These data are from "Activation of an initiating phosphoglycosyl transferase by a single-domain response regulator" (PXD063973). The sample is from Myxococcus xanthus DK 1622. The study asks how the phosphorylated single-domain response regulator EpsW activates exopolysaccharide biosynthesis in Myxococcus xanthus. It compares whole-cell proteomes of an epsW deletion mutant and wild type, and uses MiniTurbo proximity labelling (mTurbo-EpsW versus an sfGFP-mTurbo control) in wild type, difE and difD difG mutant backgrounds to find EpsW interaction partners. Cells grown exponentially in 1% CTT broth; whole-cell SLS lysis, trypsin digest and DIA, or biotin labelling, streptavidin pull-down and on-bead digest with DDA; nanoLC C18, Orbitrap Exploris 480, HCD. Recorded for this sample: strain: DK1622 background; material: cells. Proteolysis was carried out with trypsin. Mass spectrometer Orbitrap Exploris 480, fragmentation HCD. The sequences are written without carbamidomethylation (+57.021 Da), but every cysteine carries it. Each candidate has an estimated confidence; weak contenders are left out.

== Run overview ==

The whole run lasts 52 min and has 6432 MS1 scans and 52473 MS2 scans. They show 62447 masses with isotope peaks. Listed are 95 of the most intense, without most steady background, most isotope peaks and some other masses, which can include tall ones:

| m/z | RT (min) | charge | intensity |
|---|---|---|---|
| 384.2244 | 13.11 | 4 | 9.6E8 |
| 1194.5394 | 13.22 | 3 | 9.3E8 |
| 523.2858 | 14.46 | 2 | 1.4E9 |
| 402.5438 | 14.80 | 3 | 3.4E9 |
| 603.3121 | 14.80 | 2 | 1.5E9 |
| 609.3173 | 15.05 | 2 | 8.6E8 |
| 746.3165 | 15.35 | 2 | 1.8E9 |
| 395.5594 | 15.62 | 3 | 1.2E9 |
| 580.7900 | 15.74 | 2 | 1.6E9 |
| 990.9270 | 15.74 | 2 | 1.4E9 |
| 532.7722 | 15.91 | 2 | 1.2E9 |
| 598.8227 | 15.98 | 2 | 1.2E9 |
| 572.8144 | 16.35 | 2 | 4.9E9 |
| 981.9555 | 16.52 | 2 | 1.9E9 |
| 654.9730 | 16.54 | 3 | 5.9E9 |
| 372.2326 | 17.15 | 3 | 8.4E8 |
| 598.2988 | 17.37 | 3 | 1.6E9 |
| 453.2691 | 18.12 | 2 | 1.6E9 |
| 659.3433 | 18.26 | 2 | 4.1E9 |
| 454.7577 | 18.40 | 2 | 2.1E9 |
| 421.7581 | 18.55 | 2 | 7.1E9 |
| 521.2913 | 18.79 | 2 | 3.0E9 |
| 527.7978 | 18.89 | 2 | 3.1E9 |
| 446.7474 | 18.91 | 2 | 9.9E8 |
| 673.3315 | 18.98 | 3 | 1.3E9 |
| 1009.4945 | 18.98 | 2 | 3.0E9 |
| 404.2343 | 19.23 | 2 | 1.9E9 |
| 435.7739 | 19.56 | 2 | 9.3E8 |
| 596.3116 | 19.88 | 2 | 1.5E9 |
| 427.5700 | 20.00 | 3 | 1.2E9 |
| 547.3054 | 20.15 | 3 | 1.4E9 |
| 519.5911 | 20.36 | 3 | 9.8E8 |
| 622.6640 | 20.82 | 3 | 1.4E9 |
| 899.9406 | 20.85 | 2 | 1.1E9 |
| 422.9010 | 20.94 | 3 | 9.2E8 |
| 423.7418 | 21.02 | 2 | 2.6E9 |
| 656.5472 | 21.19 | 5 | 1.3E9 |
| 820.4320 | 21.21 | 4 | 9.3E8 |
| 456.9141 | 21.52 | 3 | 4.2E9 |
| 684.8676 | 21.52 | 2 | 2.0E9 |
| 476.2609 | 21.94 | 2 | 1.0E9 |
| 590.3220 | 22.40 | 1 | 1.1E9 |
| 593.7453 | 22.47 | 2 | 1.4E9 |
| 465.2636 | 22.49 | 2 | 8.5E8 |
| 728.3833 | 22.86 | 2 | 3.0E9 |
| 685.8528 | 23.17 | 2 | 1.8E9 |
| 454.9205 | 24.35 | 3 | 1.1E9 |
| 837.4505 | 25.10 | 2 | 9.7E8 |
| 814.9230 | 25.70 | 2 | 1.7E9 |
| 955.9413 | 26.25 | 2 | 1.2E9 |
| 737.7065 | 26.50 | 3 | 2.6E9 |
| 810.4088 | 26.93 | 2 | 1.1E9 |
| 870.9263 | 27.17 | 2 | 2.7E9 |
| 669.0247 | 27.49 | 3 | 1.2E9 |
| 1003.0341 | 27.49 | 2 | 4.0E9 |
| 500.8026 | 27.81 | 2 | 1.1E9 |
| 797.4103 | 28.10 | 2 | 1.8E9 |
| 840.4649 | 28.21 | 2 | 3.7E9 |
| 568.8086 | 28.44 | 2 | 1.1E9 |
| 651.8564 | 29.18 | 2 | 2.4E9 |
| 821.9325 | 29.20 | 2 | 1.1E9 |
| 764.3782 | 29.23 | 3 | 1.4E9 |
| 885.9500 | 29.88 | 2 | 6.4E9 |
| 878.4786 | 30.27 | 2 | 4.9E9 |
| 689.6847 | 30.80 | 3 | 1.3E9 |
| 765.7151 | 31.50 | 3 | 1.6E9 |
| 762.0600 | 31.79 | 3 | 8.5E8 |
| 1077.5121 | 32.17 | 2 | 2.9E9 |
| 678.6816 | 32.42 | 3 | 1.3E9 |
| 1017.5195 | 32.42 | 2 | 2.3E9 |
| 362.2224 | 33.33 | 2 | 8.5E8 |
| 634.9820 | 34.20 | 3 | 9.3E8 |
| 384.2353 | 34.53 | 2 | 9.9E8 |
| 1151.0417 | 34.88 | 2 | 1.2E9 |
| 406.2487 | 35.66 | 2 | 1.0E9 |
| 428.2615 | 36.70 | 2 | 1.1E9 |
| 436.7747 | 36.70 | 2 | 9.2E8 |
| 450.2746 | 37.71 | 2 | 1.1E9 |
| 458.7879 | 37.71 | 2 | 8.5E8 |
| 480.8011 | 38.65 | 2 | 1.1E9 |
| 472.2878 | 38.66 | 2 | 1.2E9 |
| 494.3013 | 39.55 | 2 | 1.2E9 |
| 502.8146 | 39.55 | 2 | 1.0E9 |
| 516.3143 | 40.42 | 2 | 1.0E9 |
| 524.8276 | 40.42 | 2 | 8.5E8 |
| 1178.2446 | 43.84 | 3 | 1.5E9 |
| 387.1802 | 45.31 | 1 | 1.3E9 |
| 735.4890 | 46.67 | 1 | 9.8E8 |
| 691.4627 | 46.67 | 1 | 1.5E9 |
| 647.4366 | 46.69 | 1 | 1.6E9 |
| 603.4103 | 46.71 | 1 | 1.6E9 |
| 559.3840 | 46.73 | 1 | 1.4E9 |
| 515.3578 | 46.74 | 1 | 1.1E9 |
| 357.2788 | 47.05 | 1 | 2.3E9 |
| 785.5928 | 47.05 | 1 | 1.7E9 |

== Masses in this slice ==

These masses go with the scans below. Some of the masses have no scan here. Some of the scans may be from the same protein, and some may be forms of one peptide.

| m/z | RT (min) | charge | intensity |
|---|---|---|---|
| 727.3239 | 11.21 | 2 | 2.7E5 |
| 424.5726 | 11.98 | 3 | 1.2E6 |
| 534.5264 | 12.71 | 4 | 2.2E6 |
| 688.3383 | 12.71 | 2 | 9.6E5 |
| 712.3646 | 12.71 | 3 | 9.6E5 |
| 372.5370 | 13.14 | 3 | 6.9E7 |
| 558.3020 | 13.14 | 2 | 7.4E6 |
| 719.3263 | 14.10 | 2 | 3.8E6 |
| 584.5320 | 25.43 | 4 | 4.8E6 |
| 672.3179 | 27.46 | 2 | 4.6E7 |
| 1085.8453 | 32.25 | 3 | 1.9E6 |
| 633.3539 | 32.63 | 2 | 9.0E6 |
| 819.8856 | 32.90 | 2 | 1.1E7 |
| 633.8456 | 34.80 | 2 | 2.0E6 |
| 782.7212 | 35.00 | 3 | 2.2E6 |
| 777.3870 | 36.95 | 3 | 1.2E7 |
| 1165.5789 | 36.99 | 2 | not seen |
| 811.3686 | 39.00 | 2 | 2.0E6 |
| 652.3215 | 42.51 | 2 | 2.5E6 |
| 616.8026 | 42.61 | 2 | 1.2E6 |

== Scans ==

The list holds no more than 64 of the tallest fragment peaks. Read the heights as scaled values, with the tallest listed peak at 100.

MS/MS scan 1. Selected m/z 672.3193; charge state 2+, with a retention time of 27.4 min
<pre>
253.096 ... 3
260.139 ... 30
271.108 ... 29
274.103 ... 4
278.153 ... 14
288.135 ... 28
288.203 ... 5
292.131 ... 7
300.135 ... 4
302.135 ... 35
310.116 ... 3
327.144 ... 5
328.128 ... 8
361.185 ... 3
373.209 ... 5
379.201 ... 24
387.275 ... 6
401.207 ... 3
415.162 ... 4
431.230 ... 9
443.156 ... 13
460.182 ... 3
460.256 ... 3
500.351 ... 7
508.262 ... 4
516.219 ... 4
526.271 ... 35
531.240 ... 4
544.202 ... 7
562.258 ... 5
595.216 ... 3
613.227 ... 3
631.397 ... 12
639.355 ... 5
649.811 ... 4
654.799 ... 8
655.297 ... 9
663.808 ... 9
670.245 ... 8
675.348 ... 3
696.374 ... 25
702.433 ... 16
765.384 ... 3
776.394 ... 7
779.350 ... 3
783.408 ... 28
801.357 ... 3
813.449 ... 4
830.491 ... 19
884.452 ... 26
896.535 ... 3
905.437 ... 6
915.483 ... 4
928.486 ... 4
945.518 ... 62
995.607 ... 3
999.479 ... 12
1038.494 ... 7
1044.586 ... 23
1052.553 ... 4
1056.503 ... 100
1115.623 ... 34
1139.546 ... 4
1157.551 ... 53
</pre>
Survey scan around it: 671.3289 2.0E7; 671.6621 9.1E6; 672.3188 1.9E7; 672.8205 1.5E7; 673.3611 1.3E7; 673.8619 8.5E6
Assigned peaks:
260.14: a2
274.10: int(TGD)
278.15: y2
288.14: b2
327.14: b3-H2O
379.20: y3
460.18: b4
508.26: y4-H2O
526.27: y4
639.36: y5
663.81: parent-NH3(2+)
696.37: y6
783.41: y7
884.45: y8
999.48: y9
1038.49: y10-H2O
1056.50: y10
1139.55: y11-H2O
1157.55: y11
What it could be:
  WTGDTSGIFTMK - 0.99
From: TIGR02265 family protein (MXAN_7352, Q1CVW3)

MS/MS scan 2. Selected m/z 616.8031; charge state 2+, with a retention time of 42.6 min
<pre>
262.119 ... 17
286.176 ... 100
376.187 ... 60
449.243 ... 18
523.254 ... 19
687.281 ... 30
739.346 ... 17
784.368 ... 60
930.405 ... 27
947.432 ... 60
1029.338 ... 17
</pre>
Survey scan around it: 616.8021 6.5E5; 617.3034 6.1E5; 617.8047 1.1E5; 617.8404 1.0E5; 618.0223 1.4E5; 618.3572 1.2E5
Assigned peaks:
262.12: int(FN)
286.18: y3
376.19: b3
449.24: y4
523.25: b4
784.37: b6
930.41: b7-NH3
947.43: b7
What it could be:
  FIDFFNYPVA - 0.85
From: TIGR02265 family protein (MXAN_7352, Q1CVW3)

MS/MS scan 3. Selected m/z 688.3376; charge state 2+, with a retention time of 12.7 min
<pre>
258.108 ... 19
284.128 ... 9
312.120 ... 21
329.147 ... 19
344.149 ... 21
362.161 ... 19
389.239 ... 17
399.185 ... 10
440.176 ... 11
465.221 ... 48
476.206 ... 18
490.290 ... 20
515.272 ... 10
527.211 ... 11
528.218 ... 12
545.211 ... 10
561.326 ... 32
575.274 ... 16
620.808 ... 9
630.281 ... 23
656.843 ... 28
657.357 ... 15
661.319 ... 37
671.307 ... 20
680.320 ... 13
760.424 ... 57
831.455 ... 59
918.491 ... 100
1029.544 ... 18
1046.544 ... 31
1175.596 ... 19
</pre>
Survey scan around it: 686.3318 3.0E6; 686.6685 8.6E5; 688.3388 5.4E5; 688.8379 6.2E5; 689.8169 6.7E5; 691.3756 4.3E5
Assigned peaks:
258.11: int(EQ)
312.12: b3-H2O
329.15: int(AEQ)
389.24: y3
440.18: b4-H2O
490.29: y4
515.27: y10-NH3(2+)
527.21: b5-H2O
545.21: b5
561.33: y5
760.42: y7
831.46: y8
918.49: y9
1046.54: y10
1175.60: y11
What it could be:
  EAEQSAAQATLEK - 0.99
From: Ribonuclease 3 (rnc, Q1D5X9)

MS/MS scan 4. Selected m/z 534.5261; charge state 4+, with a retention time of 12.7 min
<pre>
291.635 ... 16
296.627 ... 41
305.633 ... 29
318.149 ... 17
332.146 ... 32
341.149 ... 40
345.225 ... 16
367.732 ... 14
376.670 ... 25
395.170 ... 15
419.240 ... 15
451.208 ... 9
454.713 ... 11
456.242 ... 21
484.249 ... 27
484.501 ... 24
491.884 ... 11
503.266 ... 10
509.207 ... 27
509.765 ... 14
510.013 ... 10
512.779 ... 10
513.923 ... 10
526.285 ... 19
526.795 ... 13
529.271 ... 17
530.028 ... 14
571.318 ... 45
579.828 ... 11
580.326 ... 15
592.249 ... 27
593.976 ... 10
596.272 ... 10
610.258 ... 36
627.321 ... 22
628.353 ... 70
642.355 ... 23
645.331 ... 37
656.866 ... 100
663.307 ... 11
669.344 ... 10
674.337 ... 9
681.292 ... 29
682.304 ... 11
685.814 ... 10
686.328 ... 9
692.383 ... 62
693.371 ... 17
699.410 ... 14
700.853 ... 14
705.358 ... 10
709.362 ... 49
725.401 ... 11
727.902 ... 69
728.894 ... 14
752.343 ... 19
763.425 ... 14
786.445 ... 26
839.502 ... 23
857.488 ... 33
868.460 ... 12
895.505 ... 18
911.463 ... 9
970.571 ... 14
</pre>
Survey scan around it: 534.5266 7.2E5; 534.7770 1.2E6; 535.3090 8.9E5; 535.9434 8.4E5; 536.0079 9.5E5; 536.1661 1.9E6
Assigned peaks:
296.63: b6-H2O(2+)
305.63: b6(2+)
332.15: b7-H2O(2+)
341.15: b7(2+)
376.67: b8(2+)
395.17: b4
419.24: y12(3+)
509.21: b5
530.03: parent-H2O(4+)
571.32: y5
579.83: y11(2+)
580.33: y11(2+) 13C
592.25: b6-H2O
610.26: b6
628.35: y12(2+)
656.87: y13(2+)
681.29: b7
692.38: y14(2+)
699.41: y6
727.90: y15(2+)
752.34: b8
763.43: y16(2+)
786.45: y7
857.49: y8
970.57: y9
What it could be:
  HDAANTAAAGPSTLASKPTPTR - 0.99
From: Cytochrome c (MXAN_1569, Q1DC02)

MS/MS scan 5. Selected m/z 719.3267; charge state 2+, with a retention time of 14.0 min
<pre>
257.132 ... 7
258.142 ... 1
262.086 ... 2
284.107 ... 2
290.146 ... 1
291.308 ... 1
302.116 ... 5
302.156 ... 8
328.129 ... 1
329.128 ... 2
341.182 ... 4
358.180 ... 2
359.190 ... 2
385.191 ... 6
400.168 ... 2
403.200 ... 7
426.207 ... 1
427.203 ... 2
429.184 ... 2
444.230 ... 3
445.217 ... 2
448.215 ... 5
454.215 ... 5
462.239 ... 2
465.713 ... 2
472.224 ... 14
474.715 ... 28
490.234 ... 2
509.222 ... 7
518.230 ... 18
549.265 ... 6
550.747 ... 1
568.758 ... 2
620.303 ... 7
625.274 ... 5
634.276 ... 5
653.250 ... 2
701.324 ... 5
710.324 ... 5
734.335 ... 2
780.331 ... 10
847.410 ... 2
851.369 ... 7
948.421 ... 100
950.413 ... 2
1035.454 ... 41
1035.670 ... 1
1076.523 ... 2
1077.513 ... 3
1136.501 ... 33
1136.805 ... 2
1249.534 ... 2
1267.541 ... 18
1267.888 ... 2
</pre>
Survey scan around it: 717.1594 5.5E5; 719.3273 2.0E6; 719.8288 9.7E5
Assigned peaks:
290.15: y2
302.16: b3
329.13: int(PAC)
385.19: b4-H2O
400.17: int(PACA)
403.20: b4
448.22: y4
462.24: a5
465.71: y9-H2O(2+)
472.22: b5-H2O
474.72: y9(2+)
490.23: b5
509.22: y10-H2O(2+)
518.23: y10(2+)
549.27: y5
568.76: y11(2+)
620.30: y6
625.27: y12-H2O(2+)
634.28: y12(2+)
710.32: parent-H2O(2+)
780.33: y7
851.37: y8
948.42: y9
1035.45: y10
1136.50: y11
1249.53: y12-H2O
1267.54: y12
What it could be:
  AVMTSPACATGTDR - 0.99
From: 3-deoxy-manno-octulosonate cytidylyltransferase (kdsB, Q1DDB3)

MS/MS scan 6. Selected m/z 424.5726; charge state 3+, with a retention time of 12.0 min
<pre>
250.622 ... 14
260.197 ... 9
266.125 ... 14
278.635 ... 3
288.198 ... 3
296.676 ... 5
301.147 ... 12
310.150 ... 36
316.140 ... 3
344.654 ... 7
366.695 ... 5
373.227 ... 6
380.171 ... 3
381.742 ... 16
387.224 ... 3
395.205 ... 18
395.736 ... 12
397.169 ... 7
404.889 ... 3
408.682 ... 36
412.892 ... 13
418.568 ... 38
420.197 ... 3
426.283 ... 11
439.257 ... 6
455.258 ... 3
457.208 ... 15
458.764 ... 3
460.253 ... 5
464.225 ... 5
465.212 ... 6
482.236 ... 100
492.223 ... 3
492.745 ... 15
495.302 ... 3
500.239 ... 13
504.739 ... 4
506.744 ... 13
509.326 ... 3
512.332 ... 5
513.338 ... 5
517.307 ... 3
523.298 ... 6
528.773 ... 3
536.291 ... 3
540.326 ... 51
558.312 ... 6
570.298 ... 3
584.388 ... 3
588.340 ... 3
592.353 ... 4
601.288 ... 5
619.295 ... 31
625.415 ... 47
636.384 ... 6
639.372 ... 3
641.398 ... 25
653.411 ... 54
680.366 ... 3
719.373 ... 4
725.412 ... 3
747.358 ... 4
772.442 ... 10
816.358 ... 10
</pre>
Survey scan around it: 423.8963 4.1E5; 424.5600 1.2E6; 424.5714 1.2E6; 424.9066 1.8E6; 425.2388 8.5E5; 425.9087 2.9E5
Assigned peaks:
301.15: y5-H2O(2+)
310.15: y5(2+)
366.70: y6(2+)
387.22: b7-NH3(2+)
395.21: y3
395.74: b7(2+)
418.57: parent-H2O(3+)
426.28: b4
439.26: b8(2+)
458.76: b9-H2O(2+)
464.23: y4-H2O
465.21: y4-NH3
482.24: y4
512.33: a5
523.30: b5-NH3
540.33: b5
601.29: y5-H2O
619.30: y5
625.42: a6
636.38: b6-NH3
653.41: b6
What it could be:
  RLVGNLHSGYR - 0.90
From: TIGR02265 family protein (MXAN_7352, Q1CVW3)
Looks chimeric with: HQPHMGAGPVIK/3 at m/z 424.56, with y2 260.20, b2 266.13, b4 500.24, y5 513.34, y7 641.40, y8 772.44, b8 816.36

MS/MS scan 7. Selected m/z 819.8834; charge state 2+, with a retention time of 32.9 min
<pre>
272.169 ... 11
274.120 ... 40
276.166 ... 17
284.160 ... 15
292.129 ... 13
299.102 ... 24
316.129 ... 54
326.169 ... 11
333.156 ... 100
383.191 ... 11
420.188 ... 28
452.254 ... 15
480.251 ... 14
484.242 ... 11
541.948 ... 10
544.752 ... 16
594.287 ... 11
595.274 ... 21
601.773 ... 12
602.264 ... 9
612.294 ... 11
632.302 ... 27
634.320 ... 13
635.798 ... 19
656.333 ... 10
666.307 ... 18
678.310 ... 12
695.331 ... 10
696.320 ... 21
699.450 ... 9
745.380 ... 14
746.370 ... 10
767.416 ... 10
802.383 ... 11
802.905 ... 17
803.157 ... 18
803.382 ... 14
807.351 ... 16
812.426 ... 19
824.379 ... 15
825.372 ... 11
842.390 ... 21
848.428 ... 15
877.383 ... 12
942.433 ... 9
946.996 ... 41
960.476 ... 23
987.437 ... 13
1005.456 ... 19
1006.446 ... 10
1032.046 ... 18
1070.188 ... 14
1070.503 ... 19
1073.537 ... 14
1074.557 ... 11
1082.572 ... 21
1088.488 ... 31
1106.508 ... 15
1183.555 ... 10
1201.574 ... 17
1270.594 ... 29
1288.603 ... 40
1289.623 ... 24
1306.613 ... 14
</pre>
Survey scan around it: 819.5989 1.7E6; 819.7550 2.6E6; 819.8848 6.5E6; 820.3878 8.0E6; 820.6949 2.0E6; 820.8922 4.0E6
Assigned peaks:
274.12: int(SW)
316.13: y2-NH3
326.17: int(PLD)
333.16: y2
383.19: int(GPLD)
420.19: y3
480.25: b5-NH3
594.29: b6-H2O
595.27: b6-NH3
612.29: b6
634.32: y5
695.33: b7-H2O
696.32: b7-NH3
824.38: b8-H2O
825.37: b8-NH3
842.39: b8
987.44: b9-H2O
1005.46: b9
1088.49: b10-H2O
1106.51: b10
1201.57: b11-H2O
1288.60: b12-H2O
1306.61: b12
What it could be:
  QTGPLDTEYTLSWQ - 0.90
From: TIGR02265 family protein (MXAN_7352, Q1CVW3)
Looks chimeric with: TTLREPDAAAEDLLSQLGSDTPR/3 at m/z 819.41, with y6 632.30, y7 745.38, y9 960.48, b12 1270.59

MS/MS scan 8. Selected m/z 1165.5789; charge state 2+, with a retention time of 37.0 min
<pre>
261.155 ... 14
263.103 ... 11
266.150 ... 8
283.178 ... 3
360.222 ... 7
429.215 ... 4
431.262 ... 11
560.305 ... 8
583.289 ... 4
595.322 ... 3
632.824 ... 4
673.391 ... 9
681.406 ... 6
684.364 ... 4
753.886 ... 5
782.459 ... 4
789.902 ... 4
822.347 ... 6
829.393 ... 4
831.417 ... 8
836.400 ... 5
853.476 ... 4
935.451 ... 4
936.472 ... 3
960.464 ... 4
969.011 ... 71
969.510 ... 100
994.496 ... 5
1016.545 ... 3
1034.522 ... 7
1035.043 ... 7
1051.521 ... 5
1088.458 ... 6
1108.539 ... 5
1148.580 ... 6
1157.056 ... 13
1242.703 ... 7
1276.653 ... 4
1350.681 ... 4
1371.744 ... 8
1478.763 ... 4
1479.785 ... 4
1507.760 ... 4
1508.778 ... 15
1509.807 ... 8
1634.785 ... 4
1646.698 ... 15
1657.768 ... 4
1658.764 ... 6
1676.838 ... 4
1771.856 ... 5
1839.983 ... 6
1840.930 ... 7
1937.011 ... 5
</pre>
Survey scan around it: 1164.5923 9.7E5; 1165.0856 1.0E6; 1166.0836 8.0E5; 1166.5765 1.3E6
Assigned peaks:
261.16: y3
263.10: b2
266.15: int(PPA)
360.22: y4
429.22: int(PPAY)
431.26: y5
560.31: y6
673.39: y7
822.35: b7
829.39: b15(2+)
969.01: y19(2+)
969.51: y19(2+) 13C
1034.52: y20(2+)
1088.46: b9
1157.06: parent-NH3(2+)
1242.70: y13
1371.74: y14
1657.77: b15
1658.76: b15 13C
1839.98: y18
1937.01: y19
What it could be:
  DFMPPAYHEGTLQAVIEAVGGK - 0.99
From: TIGR02265 family protein (MXAN_7352, Q1CVW3)

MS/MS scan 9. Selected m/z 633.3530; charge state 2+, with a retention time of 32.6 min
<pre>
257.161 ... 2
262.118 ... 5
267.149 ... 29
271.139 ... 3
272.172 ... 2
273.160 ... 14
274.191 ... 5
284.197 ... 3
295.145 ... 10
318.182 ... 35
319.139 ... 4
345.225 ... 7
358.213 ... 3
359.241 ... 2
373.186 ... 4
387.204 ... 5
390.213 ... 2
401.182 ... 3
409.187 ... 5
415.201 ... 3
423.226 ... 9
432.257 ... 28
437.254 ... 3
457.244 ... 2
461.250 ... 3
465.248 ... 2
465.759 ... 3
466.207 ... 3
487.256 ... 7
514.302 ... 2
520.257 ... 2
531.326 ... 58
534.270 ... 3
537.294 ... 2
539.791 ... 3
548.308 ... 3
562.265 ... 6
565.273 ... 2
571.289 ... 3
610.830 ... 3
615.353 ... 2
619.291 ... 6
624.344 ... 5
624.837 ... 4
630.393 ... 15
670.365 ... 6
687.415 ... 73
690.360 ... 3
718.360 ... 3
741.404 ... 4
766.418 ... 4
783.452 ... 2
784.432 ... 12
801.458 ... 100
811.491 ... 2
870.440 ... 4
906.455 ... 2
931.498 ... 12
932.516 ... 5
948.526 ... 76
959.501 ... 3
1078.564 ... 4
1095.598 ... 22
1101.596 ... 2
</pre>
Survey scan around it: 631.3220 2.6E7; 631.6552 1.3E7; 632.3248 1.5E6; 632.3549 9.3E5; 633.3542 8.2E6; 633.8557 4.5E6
Assigned peaks:
257.16: y2-NH3
262.12: int(FN)
267.15: int(FF-CO)
271.14: int(NGV)
274.19: y2
295.15: int(FF)
318.18: b3
319.14: int(FNG)
345.23: y3
409.19: int(FFN)
432.26: y4
437.25: a4
465.25: b4
465.76: y9-H2O(2+)
466.21: int(FFNG)
514.30: y5-NH3
531.33: y5
539.79: y10-NH3(2+)
562.27: b5-NH3
619.29: b6-NH3
624.34: parent-H2O(2+)
624.84: parent-NH3(2+)
630.39: y6
687.42: y7
718.36: b7-NH3
783.45: y8-H2O
784.43: y8-NH3
801.46: y8
931.50: y9-NH3
948.53: y9
1078.56: y10-NH3
1095.60: y10
What it could be:
  GLFFNGVVSAVR - 0.99
From: TIGR02265 family protein (MXAN_7352, Q1CVW3)

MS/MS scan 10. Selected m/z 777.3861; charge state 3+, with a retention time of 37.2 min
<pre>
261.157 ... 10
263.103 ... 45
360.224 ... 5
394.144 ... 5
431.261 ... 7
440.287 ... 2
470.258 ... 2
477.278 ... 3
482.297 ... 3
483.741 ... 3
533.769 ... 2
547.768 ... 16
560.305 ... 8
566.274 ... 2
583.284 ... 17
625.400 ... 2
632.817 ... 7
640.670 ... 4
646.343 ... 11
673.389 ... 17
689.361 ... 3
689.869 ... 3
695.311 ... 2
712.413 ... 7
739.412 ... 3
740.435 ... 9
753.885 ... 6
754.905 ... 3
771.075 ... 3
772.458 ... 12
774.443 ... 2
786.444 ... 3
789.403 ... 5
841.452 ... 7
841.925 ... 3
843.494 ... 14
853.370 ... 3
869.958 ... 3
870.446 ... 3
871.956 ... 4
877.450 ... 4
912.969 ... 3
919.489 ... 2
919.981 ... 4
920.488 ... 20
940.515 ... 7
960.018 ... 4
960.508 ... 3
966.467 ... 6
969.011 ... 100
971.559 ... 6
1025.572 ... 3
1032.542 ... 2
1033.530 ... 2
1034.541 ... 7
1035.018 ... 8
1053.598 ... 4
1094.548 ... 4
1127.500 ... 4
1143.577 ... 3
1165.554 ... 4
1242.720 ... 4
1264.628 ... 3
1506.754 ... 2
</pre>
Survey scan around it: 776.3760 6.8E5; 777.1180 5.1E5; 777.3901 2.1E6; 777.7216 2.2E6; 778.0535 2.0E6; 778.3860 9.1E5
Same neutral mass as scan 8, at another charge and at about the same time. The peaks in common include that scan's y3, y4, y5, y6, y7, y13, y19(2+) and y20(2+).
Assigned peaks:
261.16: y3
263.10: b2
360.22: y4
394.14: b3
431.26: y5
477.28: y10-H2O(2+)
560.31: y6
566.27: int(PPAYH)
646.34: y19(3+)
673.39: y7
695.31: int(PPAYHE)
754.91: y15(2+)
772.46: y8
843.49: y9
871.96: y17(2+)
920.49: y18(2+)
960.02: y19-H2O(2+)
960.51: y19-NH3(2+)
969.01: y19(2+)
971.56: y10
1034.54: y20(2+)
1242.72: y13
What it could be:
  DFMPPAYHEGTLQAVIEAVGGK - 0.99
From: TIGR02265 family protein (MXAN_7352, Q1CVW3)

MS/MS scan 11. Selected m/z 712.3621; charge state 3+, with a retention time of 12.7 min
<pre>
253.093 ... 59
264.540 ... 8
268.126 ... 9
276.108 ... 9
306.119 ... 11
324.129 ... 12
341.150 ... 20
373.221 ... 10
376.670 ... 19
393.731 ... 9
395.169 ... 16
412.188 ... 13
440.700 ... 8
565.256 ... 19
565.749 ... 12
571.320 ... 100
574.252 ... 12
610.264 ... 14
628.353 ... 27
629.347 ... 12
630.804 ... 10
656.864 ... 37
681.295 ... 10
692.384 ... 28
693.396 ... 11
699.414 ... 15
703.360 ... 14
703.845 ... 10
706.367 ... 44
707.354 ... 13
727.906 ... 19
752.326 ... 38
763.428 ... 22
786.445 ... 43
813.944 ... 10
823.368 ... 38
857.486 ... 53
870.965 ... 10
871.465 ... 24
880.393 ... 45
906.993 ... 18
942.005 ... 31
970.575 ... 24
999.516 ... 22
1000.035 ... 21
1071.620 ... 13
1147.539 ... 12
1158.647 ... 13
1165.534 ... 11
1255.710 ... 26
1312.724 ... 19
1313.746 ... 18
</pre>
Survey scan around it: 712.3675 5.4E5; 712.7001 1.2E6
The same neutral mass as scan 4, in a different charge state and at about the same time. Shared peaks include that scan's y7, y8, y9, y12(2+), y13(2+), y14(2+), y15(2+) and y16(2+).
Assigned peaks:
253.09: b2
306.12: b3-H2O
324.13: b3
341.15: b7(2+)
373.22: y3
376.67: b8(2+)
393.73: y7(2+)
395.17: b4
412.19: b9(2+)
440.70: b10(2+)
571.32: y5
574.25: b13-H2O(2+)
610.26: b6
628.35: y12(2+)
630.80: b14-H2O(2+)
656.86: y13(2+)
681.30: b7
692.38: y14(2+)
699.41: y6
706.37: parent-H2O(3+)
727.91: y15(2+)
752.33: b8
763.43: y16(2+)
786.45: y7
813.94: y17(2+)
823.37: b9
857.49: y8
870.97: y18(2+)
880.39: b10
942.01: y20(2+)
970.58: y9
999.52: y21(2+)
1071.62: y10
1158.65: y11
1165.53: b13
1255.71: y12
1312.72: y13
What it could be:
  HDAANTAAAGPSTLASKPTPTR - 0.90
From: Cytochrome c (MXAN_1569, Q1DC02)

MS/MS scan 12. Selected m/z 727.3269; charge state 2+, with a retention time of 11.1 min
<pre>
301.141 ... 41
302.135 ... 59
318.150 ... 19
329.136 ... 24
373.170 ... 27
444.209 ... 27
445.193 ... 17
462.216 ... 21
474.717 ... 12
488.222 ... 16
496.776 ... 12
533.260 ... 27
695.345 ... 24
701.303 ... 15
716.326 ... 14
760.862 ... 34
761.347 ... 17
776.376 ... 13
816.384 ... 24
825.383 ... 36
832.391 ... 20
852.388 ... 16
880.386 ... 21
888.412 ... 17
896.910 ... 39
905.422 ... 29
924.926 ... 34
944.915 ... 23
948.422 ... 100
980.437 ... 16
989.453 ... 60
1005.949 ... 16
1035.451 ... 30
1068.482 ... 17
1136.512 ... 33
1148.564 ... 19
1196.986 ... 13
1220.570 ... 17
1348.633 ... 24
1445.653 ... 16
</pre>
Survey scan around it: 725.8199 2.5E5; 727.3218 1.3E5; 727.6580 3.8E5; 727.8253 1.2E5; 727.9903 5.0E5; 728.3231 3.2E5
Relative to scan 5, this peptide measures about 16.00 Da heavier. The peaks in common include scan 5's y9, y9(2+), y10 and y11. Moved by the same mass: scan 5's b3 to 318.15.
Assigned peaks:
318.15: b3
474.72: y9(2+)
488.22: b5-H2O
948.42: y9
1035.45: y10
1136.51: y11
What it could be:
  AVM[Oxidation]TSPACATGTDR - 0.60
From: 3-deoxy-manno-octulosonate cytidylyltransferase (kdsB, Q1DDB3), if the peptide is right

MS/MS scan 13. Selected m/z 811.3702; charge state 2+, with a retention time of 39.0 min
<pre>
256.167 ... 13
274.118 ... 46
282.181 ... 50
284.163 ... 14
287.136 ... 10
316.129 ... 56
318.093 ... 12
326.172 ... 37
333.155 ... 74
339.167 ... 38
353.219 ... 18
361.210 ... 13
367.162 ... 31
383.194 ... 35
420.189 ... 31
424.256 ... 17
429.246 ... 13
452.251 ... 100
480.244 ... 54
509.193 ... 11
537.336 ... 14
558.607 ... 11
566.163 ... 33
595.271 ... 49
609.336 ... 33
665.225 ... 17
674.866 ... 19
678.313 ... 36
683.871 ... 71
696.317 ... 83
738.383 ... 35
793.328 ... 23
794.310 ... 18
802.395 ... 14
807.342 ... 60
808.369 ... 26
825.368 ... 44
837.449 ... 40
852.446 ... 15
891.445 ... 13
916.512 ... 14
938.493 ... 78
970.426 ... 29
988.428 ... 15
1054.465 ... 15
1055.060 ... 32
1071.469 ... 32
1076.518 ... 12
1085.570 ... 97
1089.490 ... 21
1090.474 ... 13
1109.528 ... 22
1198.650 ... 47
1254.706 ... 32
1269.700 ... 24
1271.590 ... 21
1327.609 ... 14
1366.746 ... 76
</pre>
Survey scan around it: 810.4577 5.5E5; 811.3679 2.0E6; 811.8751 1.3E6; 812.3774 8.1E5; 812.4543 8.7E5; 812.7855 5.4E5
Against scan 7, the neutral mass is about 17.03 Da lighter. The peaks in common include that scan's y2 and y3. Shifted by that mass: scan 7's b6 to 595.27, b8 to 825.37, b9 to 988.43, b10 to 1089.49.
Assigned peaks:
316.13: y2-NH3
326.17: int(PLD)
333.16: y2
339.17: a4
367.16: b4
383.19: int(GPLD)
420.19: y3
452.25: a5
480.24: b5
509.19: int(DTEY)
595.27: b6
678.31: b7-H2O
696.32: b7
807.34: b8-H2O
825.37: b8
970.43: b9-H2O
988.43: b9
1071.47: b10-H2O
1089.49: b10
1271.59: b12-H2O
What it could be:
  [Gln->pyro-Glu]-QTGPLDTEYTLSWQ - 0.99
From: TIGR02265 family protein (MXAN_7352, Q1CVW3)
Looks chimeric with: AALPALFTVEYSLAR/2 at m/z 811.45, with b3 256.17, b4 353.22, b5 424.26, y5 609.34, y6 738.38, y7 837.45, y8 938.49, y9 1085.57, y10 1198.65, y12 1366.75

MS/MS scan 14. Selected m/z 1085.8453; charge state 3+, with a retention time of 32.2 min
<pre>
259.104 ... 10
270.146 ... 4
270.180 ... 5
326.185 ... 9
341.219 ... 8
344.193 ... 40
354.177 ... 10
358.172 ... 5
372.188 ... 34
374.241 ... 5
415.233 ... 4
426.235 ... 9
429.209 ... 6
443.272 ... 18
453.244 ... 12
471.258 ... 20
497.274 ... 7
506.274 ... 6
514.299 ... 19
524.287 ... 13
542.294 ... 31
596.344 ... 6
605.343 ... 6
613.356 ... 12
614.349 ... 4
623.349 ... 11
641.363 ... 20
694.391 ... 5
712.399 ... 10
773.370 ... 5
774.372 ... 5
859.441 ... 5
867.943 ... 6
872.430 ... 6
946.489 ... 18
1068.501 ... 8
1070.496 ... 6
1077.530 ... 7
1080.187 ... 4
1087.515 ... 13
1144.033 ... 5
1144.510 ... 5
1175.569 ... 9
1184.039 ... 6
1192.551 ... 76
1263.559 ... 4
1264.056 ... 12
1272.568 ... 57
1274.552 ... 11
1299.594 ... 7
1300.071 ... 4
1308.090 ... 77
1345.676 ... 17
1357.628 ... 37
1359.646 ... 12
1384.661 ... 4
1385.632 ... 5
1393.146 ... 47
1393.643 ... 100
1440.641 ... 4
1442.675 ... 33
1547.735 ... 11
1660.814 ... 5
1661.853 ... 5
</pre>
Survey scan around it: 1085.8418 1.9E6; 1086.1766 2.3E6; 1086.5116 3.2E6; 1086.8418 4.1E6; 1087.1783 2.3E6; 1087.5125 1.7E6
Assigned peaks:
259.10: b4
270.18: int(GIV)
341.22: int(GIVA)
344.19: a5
354.18: b5-H2O
372.19: b5
374.24: y3
453.24: b6-H2O
471.26: b6
514.30: a7
524.29: b7-H2O
542.29: b7
623.35: b8-H2O
641.36: b8
694.39: b9-H2O
712.40: b9
774.37: y14(2+)
872.43: b10
946.49: y8
1070.50: y19(2+)
1144.03: y20(2+)
1175.57: y10
1184.04: y21-NH3(2+)
1192.55: y21(2+)
1263.56: y22-H2O(2+)
1264.06: y22-NH3(2+)
1272.57: y22(2+)
1308.09: y23(2+)
1345.68: y12
1357.63: y24(2+)
1393.15: y25(2+)
1393.64: y25(2+) 13C
1442.68: y26(2+)
1547.74: y14
1660.81: y15
What it could be:
  GGSGIVAVACPFCSTMLSDAVNDTGREENIK - 0.99
From: Iron-sulfur cluster binding protein (MXAN_0286, Q1DFK7)

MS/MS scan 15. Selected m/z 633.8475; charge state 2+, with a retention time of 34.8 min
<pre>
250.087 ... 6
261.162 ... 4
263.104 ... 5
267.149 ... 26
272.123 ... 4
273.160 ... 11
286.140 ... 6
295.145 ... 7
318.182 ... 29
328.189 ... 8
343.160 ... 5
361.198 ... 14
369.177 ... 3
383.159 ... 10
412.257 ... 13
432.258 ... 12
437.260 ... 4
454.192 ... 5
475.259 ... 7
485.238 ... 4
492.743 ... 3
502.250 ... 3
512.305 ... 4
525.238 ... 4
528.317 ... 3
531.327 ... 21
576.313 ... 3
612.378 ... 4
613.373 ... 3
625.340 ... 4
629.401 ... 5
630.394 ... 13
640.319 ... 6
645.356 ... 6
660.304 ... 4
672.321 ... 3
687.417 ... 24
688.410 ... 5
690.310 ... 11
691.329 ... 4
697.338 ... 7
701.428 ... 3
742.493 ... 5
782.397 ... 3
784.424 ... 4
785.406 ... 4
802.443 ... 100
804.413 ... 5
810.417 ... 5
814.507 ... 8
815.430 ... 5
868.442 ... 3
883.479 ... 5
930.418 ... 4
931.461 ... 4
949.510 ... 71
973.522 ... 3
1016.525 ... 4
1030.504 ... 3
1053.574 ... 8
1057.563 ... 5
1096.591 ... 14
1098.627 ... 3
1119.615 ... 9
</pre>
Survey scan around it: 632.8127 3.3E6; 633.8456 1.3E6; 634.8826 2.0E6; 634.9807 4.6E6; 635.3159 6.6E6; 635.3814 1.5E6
Compared with scan 9, the neutral mass is about 0.99 Da heavier. Recurring here: that scan's b3, y4, y5, y6 and y7. Shifted by that mass: scan 9's y8 to 802.44, y9 to 949.51, y10 to 1096.59.
Assigned peaks:
261.16: int(LF)
263.10: int(FN[Deamidated])
267.15: int(FF-CO)
272.12: int(N[Deamidated]GV)
295.15: int(FF)
318.18: b3
432.26: y4
475.26: y9(2+)
531.33: y5
613.37: y6-NH3
630.39: y6
687.42: y7
802.44: y8
949.51: y9
1096.59: y10
What it could be:
  GLFFN[Deamidated]GVVSAVR - 0.99
From: TIGR02265 family protein (MXAN_7352, Q1CVW3)

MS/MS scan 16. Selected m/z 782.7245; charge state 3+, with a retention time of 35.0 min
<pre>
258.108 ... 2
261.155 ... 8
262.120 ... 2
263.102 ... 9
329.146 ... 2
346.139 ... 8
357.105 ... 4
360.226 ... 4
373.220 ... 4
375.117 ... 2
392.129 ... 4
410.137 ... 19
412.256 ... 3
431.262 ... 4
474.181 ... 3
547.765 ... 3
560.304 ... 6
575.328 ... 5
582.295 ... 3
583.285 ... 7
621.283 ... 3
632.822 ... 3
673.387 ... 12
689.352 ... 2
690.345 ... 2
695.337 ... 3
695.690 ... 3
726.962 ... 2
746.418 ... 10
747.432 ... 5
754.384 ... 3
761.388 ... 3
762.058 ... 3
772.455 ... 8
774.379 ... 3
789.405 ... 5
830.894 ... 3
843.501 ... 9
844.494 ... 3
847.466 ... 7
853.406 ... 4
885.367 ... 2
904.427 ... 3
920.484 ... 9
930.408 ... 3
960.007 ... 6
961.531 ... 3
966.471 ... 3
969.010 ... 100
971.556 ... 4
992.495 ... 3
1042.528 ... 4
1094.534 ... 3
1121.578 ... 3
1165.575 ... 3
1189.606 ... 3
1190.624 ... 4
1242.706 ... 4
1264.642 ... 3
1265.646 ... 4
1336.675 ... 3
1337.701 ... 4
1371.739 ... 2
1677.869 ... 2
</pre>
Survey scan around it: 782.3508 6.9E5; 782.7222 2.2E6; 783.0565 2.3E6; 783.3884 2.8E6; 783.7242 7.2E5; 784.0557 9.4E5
Against scan 8, this peptide measures about 16.01 Da heavier. Shared peaks include scan 8's y3, y4, y5, y6, y7, y13, y14 and y19(2+). Moved by the same mass, divided by the ion's charge: that scan's y20(2+) to 1042.53.
Assigned peaks:
261.16: y3
263.10: b2
346.14: b3-CH4SO
360.23: y4
392.13: b3-H2O
410.14: b3
412.26: int(LQAV)
431.26: y5
560.30: y6
673.39: y7
761.39: parent-CH4SO(3+)
772.46: y8
843.50: y9
920.48: y18(2+)
960.01: y19-H2O(2+)
969.01: y19(2+)
971.56: y10
1042.53: y20(2+)
1242.71: y13
1371.74: y14
What it could be:
  DFM[Oxidation]PPAYHEGTLQAVIEAVGGK - 0.90
From: TIGR02265 family protein (MXAN_7352, Q1CVW3)

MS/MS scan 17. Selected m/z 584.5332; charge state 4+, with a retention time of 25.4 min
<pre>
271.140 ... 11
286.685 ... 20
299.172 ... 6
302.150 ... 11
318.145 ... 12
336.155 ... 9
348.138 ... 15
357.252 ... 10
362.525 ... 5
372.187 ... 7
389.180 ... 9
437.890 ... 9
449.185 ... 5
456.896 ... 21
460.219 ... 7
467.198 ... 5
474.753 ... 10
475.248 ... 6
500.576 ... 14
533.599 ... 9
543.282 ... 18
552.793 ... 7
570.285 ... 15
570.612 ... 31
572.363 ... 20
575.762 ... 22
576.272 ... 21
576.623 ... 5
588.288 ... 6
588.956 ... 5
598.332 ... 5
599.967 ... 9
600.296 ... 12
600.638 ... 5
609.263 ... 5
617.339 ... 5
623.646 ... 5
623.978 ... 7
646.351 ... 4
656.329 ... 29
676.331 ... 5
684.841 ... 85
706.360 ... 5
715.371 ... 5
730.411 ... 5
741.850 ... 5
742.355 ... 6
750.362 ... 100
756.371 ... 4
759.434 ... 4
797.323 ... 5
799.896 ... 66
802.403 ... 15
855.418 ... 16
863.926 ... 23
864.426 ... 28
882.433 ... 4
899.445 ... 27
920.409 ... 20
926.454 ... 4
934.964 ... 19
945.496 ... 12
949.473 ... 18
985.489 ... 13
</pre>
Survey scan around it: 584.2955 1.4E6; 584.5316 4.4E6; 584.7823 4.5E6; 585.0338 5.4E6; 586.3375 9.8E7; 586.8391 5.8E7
Assigned peaks:
271.14: int(AAQ)
286.69: y5(2+)
299.17: int(AQV)
318.15: int(SFT-H2O)
336.16: int(SFT)
348.14: b3-H2O
362.53: y10(3+)
372.19: int(TAAQ)
437.89: y12(3+)
449.19: b4-H2O
456.90: y13(3+)
467.20: b4
474.75: y9(2+)
500.58: y14(3+)
533.60: y15(3+)
543.28: y10(2+)
572.36: y5
599.97: y17(3+)
600.30: y17(3+) 13C
609.26: b6
623.65: y18(3+)
623.98: y18(3+) 13C
656.33: y12(2+)
676.33: y13-NH3(2+)
684.84: y13(2+)
741.85: y14-NH3(2+)
742.36: y14-NH3(2+) 13C
750.36: y14(2+)
799.90: y15(2+)
855.42: y16-NH3(2+)
863.93: y16(2+)
864.43: y16(2+) 13C
899.45: y17(2+)
926.45: y18-NH3(2+)
934.96: y18(2+)
985.49: y19(2+)
What it could be:
  MSFTAAQVMGPEHGGFDGALRR - 0.99
From: TIGR02265 family protein (MXAN_7352, Q1CVW3)

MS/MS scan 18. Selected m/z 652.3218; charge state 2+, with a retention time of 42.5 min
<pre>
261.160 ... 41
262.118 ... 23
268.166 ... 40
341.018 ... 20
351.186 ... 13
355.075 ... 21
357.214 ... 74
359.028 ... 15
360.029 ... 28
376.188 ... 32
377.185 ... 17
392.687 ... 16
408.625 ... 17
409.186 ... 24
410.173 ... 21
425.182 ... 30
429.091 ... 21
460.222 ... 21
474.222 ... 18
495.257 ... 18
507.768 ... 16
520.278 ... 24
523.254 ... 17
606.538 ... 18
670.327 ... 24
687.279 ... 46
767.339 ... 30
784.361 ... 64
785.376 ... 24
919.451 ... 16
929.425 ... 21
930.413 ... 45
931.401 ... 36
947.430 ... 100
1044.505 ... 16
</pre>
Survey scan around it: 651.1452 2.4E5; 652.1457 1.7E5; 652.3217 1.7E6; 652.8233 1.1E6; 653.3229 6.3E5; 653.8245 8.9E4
Relative to scan 2, this peptide measures about 71.04 Da heavier. The peaks in common include scan 2's b3, b4, b6 and b7. Shifted by that mass: that scan's y3 to 357.21 (y4 here), y4 to 520.28 (y5 here).
Assigned peaks:
261.16: b2
262.12: int(FN)
268.17: int(PVA)
357.21: y4
376.19: b3
409.19: int(FFN)
410.17: int(DFF)
425.18: int(FNY)
495.26: a4
520.28: y5
523.25: b4
670.33: b5
767.34: b6-NH3
784.36: b6
929.43: b7-H2O
930.41: b7-NH3
947.43: b7
What it could be:
  FIDFFNYPVAA - 0.99
From: TIGR02265 family protein (MXAN_7352, Q1CVW3)

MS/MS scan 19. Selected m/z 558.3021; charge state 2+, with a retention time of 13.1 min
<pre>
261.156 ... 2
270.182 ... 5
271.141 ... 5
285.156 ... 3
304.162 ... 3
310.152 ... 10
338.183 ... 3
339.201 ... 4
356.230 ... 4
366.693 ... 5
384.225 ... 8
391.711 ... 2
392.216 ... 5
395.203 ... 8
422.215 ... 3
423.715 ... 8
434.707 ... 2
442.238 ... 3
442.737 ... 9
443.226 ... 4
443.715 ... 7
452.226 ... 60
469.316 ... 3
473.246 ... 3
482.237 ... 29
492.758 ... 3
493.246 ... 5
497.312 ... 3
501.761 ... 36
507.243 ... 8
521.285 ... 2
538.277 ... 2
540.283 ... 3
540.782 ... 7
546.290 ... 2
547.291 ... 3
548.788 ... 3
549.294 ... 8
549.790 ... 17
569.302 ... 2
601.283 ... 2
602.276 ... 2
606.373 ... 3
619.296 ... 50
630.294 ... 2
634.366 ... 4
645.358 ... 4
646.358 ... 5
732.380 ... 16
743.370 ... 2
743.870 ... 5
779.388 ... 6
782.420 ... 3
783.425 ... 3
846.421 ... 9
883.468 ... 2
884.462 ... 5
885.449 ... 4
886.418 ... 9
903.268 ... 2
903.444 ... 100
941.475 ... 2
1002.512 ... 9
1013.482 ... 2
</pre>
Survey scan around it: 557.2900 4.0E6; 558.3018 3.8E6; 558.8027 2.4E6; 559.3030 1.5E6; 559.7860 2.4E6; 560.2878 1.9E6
Against scan 6, this peptide measures about 156.11 Da lighter. Recurring here: that scan's y3, y4, y5, y5(2+) and y6(2+). Moved by the same mass: that scan's b4 to 270.18 (b3 here), b5 to 384.23 (b4 here), b6 to 497.31 (b5 here).
Assigned peaks:
270.18: b3
271.14: int(VGN)
285.16: int(GNL)
310.15: y5(2+)
338.18: y2
356.23: a4
366.69: y6(2+)
384.23: b4
395.20: y3
422.22: int(GNLH)
423.72: y7(2+)
443.72: y8-NH3(2+)
452.23: y8(2+)
469.32: a5
482.24: y4
492.76: y9-H2O(2+)
493.25: y9-NH3(2+)
497.31: b5
501.76: y9(2+)
549.29: parent-H2O(2+)
549.79: parent-NH3(2+)
601.28: y5-H2O
606.37: a6
619.30: y5
634.37: b6
732.38: y6
846.42: y7
886.42: y8-NH3
903.44: y8
1002.51: y9
What it could be:
  LVGNLHSGYR - 0.99
From: TIGR02265 family protein (MXAN_7352, Q1CVW3)

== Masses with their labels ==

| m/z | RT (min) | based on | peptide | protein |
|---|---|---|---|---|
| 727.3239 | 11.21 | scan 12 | AVM[Oxidation]TSPACATGTDR (uncertain) | kdsB, if the peptide is right |
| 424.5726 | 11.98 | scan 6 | RLVGNLHSGYR | TIGR02265 family protein (Q1CVW3) |
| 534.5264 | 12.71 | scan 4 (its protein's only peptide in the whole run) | HDAANTAAAGPSTLASKPTPTR | Cytochrome c (Q1DC02) (rests on one peptide) |
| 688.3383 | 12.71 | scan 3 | EAEQSAAQATLEK | rnc |
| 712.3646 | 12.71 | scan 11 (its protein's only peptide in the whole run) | HDAANTAAAGPSTLASKPTPTR | Cytochrome c (Q1DC02) (rests on one peptide) |
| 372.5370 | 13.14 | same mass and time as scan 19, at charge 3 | LVGNLHSGYR | TIGR02265 family protein (Q1CVW3) |
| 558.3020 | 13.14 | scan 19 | LVGNLHSGYR | TIGR02265 family protein (Q1CVW3) |
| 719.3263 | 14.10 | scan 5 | AVMTSPACATGTDR | kdsB |
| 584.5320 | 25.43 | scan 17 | MSFTAAQVMGPEHGGFDGALRR | TIGR02265 family protein (Q1CVW3) |
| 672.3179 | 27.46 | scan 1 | WTGDTSGIFTMK | TIGR02265 family protein (Q1CVW3) |
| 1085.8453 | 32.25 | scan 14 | GGSGIVAVACPFCSTMLSDAVNDTGREENIK | Iron-sulfur cluster binding protein (Q1DFK7) |
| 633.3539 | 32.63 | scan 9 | GLFFNGVVSAVR | TIGR02265 family protein (Q1CVW3) |
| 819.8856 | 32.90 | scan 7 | QTGPLDTEYTLSWQ | TIGR02265 family protein (Q1CVW3) |
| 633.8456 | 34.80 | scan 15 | GLFFN[Deamidated]GVVSAVR | TIGR02265 family protein (Q1CVW3) |
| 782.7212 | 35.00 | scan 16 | DFM[Oxidation]PPAYHEGTLQAVIEAVGGK | TIGR02265 family protein (Q1CVW3) |
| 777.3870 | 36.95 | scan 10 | DFMPPAYHEGTLQAVIEAVGGK | TIGR02265 family protein (Q1CVW3) |
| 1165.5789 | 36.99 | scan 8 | DFMPPAYHEGTLQAVIEAVGGK | TIGR02265 family protein (Q1CVW3) |
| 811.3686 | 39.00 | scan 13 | [Gln->pyro-Glu]-QTGPLDTEYTLSWQ | TIGR02265 family protein (Q1CVW3) |
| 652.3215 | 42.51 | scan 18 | FIDFFNYPVAA | TIGR02265 family protein (Q1CVW3) |
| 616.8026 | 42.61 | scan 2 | FIDFFNYPVA | TIGR02265 family protein (Q1CVW3) |

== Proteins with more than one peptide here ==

- Scans 1, 2, 6, 7, 8, 9, 10, 13, 15, 16, 17, 18 and 19: 9 peptides of TIGR02265 family protein (MXAN_7352, Q1CVW3). These scans cover residues 27-38, 58-68, 72-93, 121-131, 143-154, 156-177 and 185-198 of its 198 residues.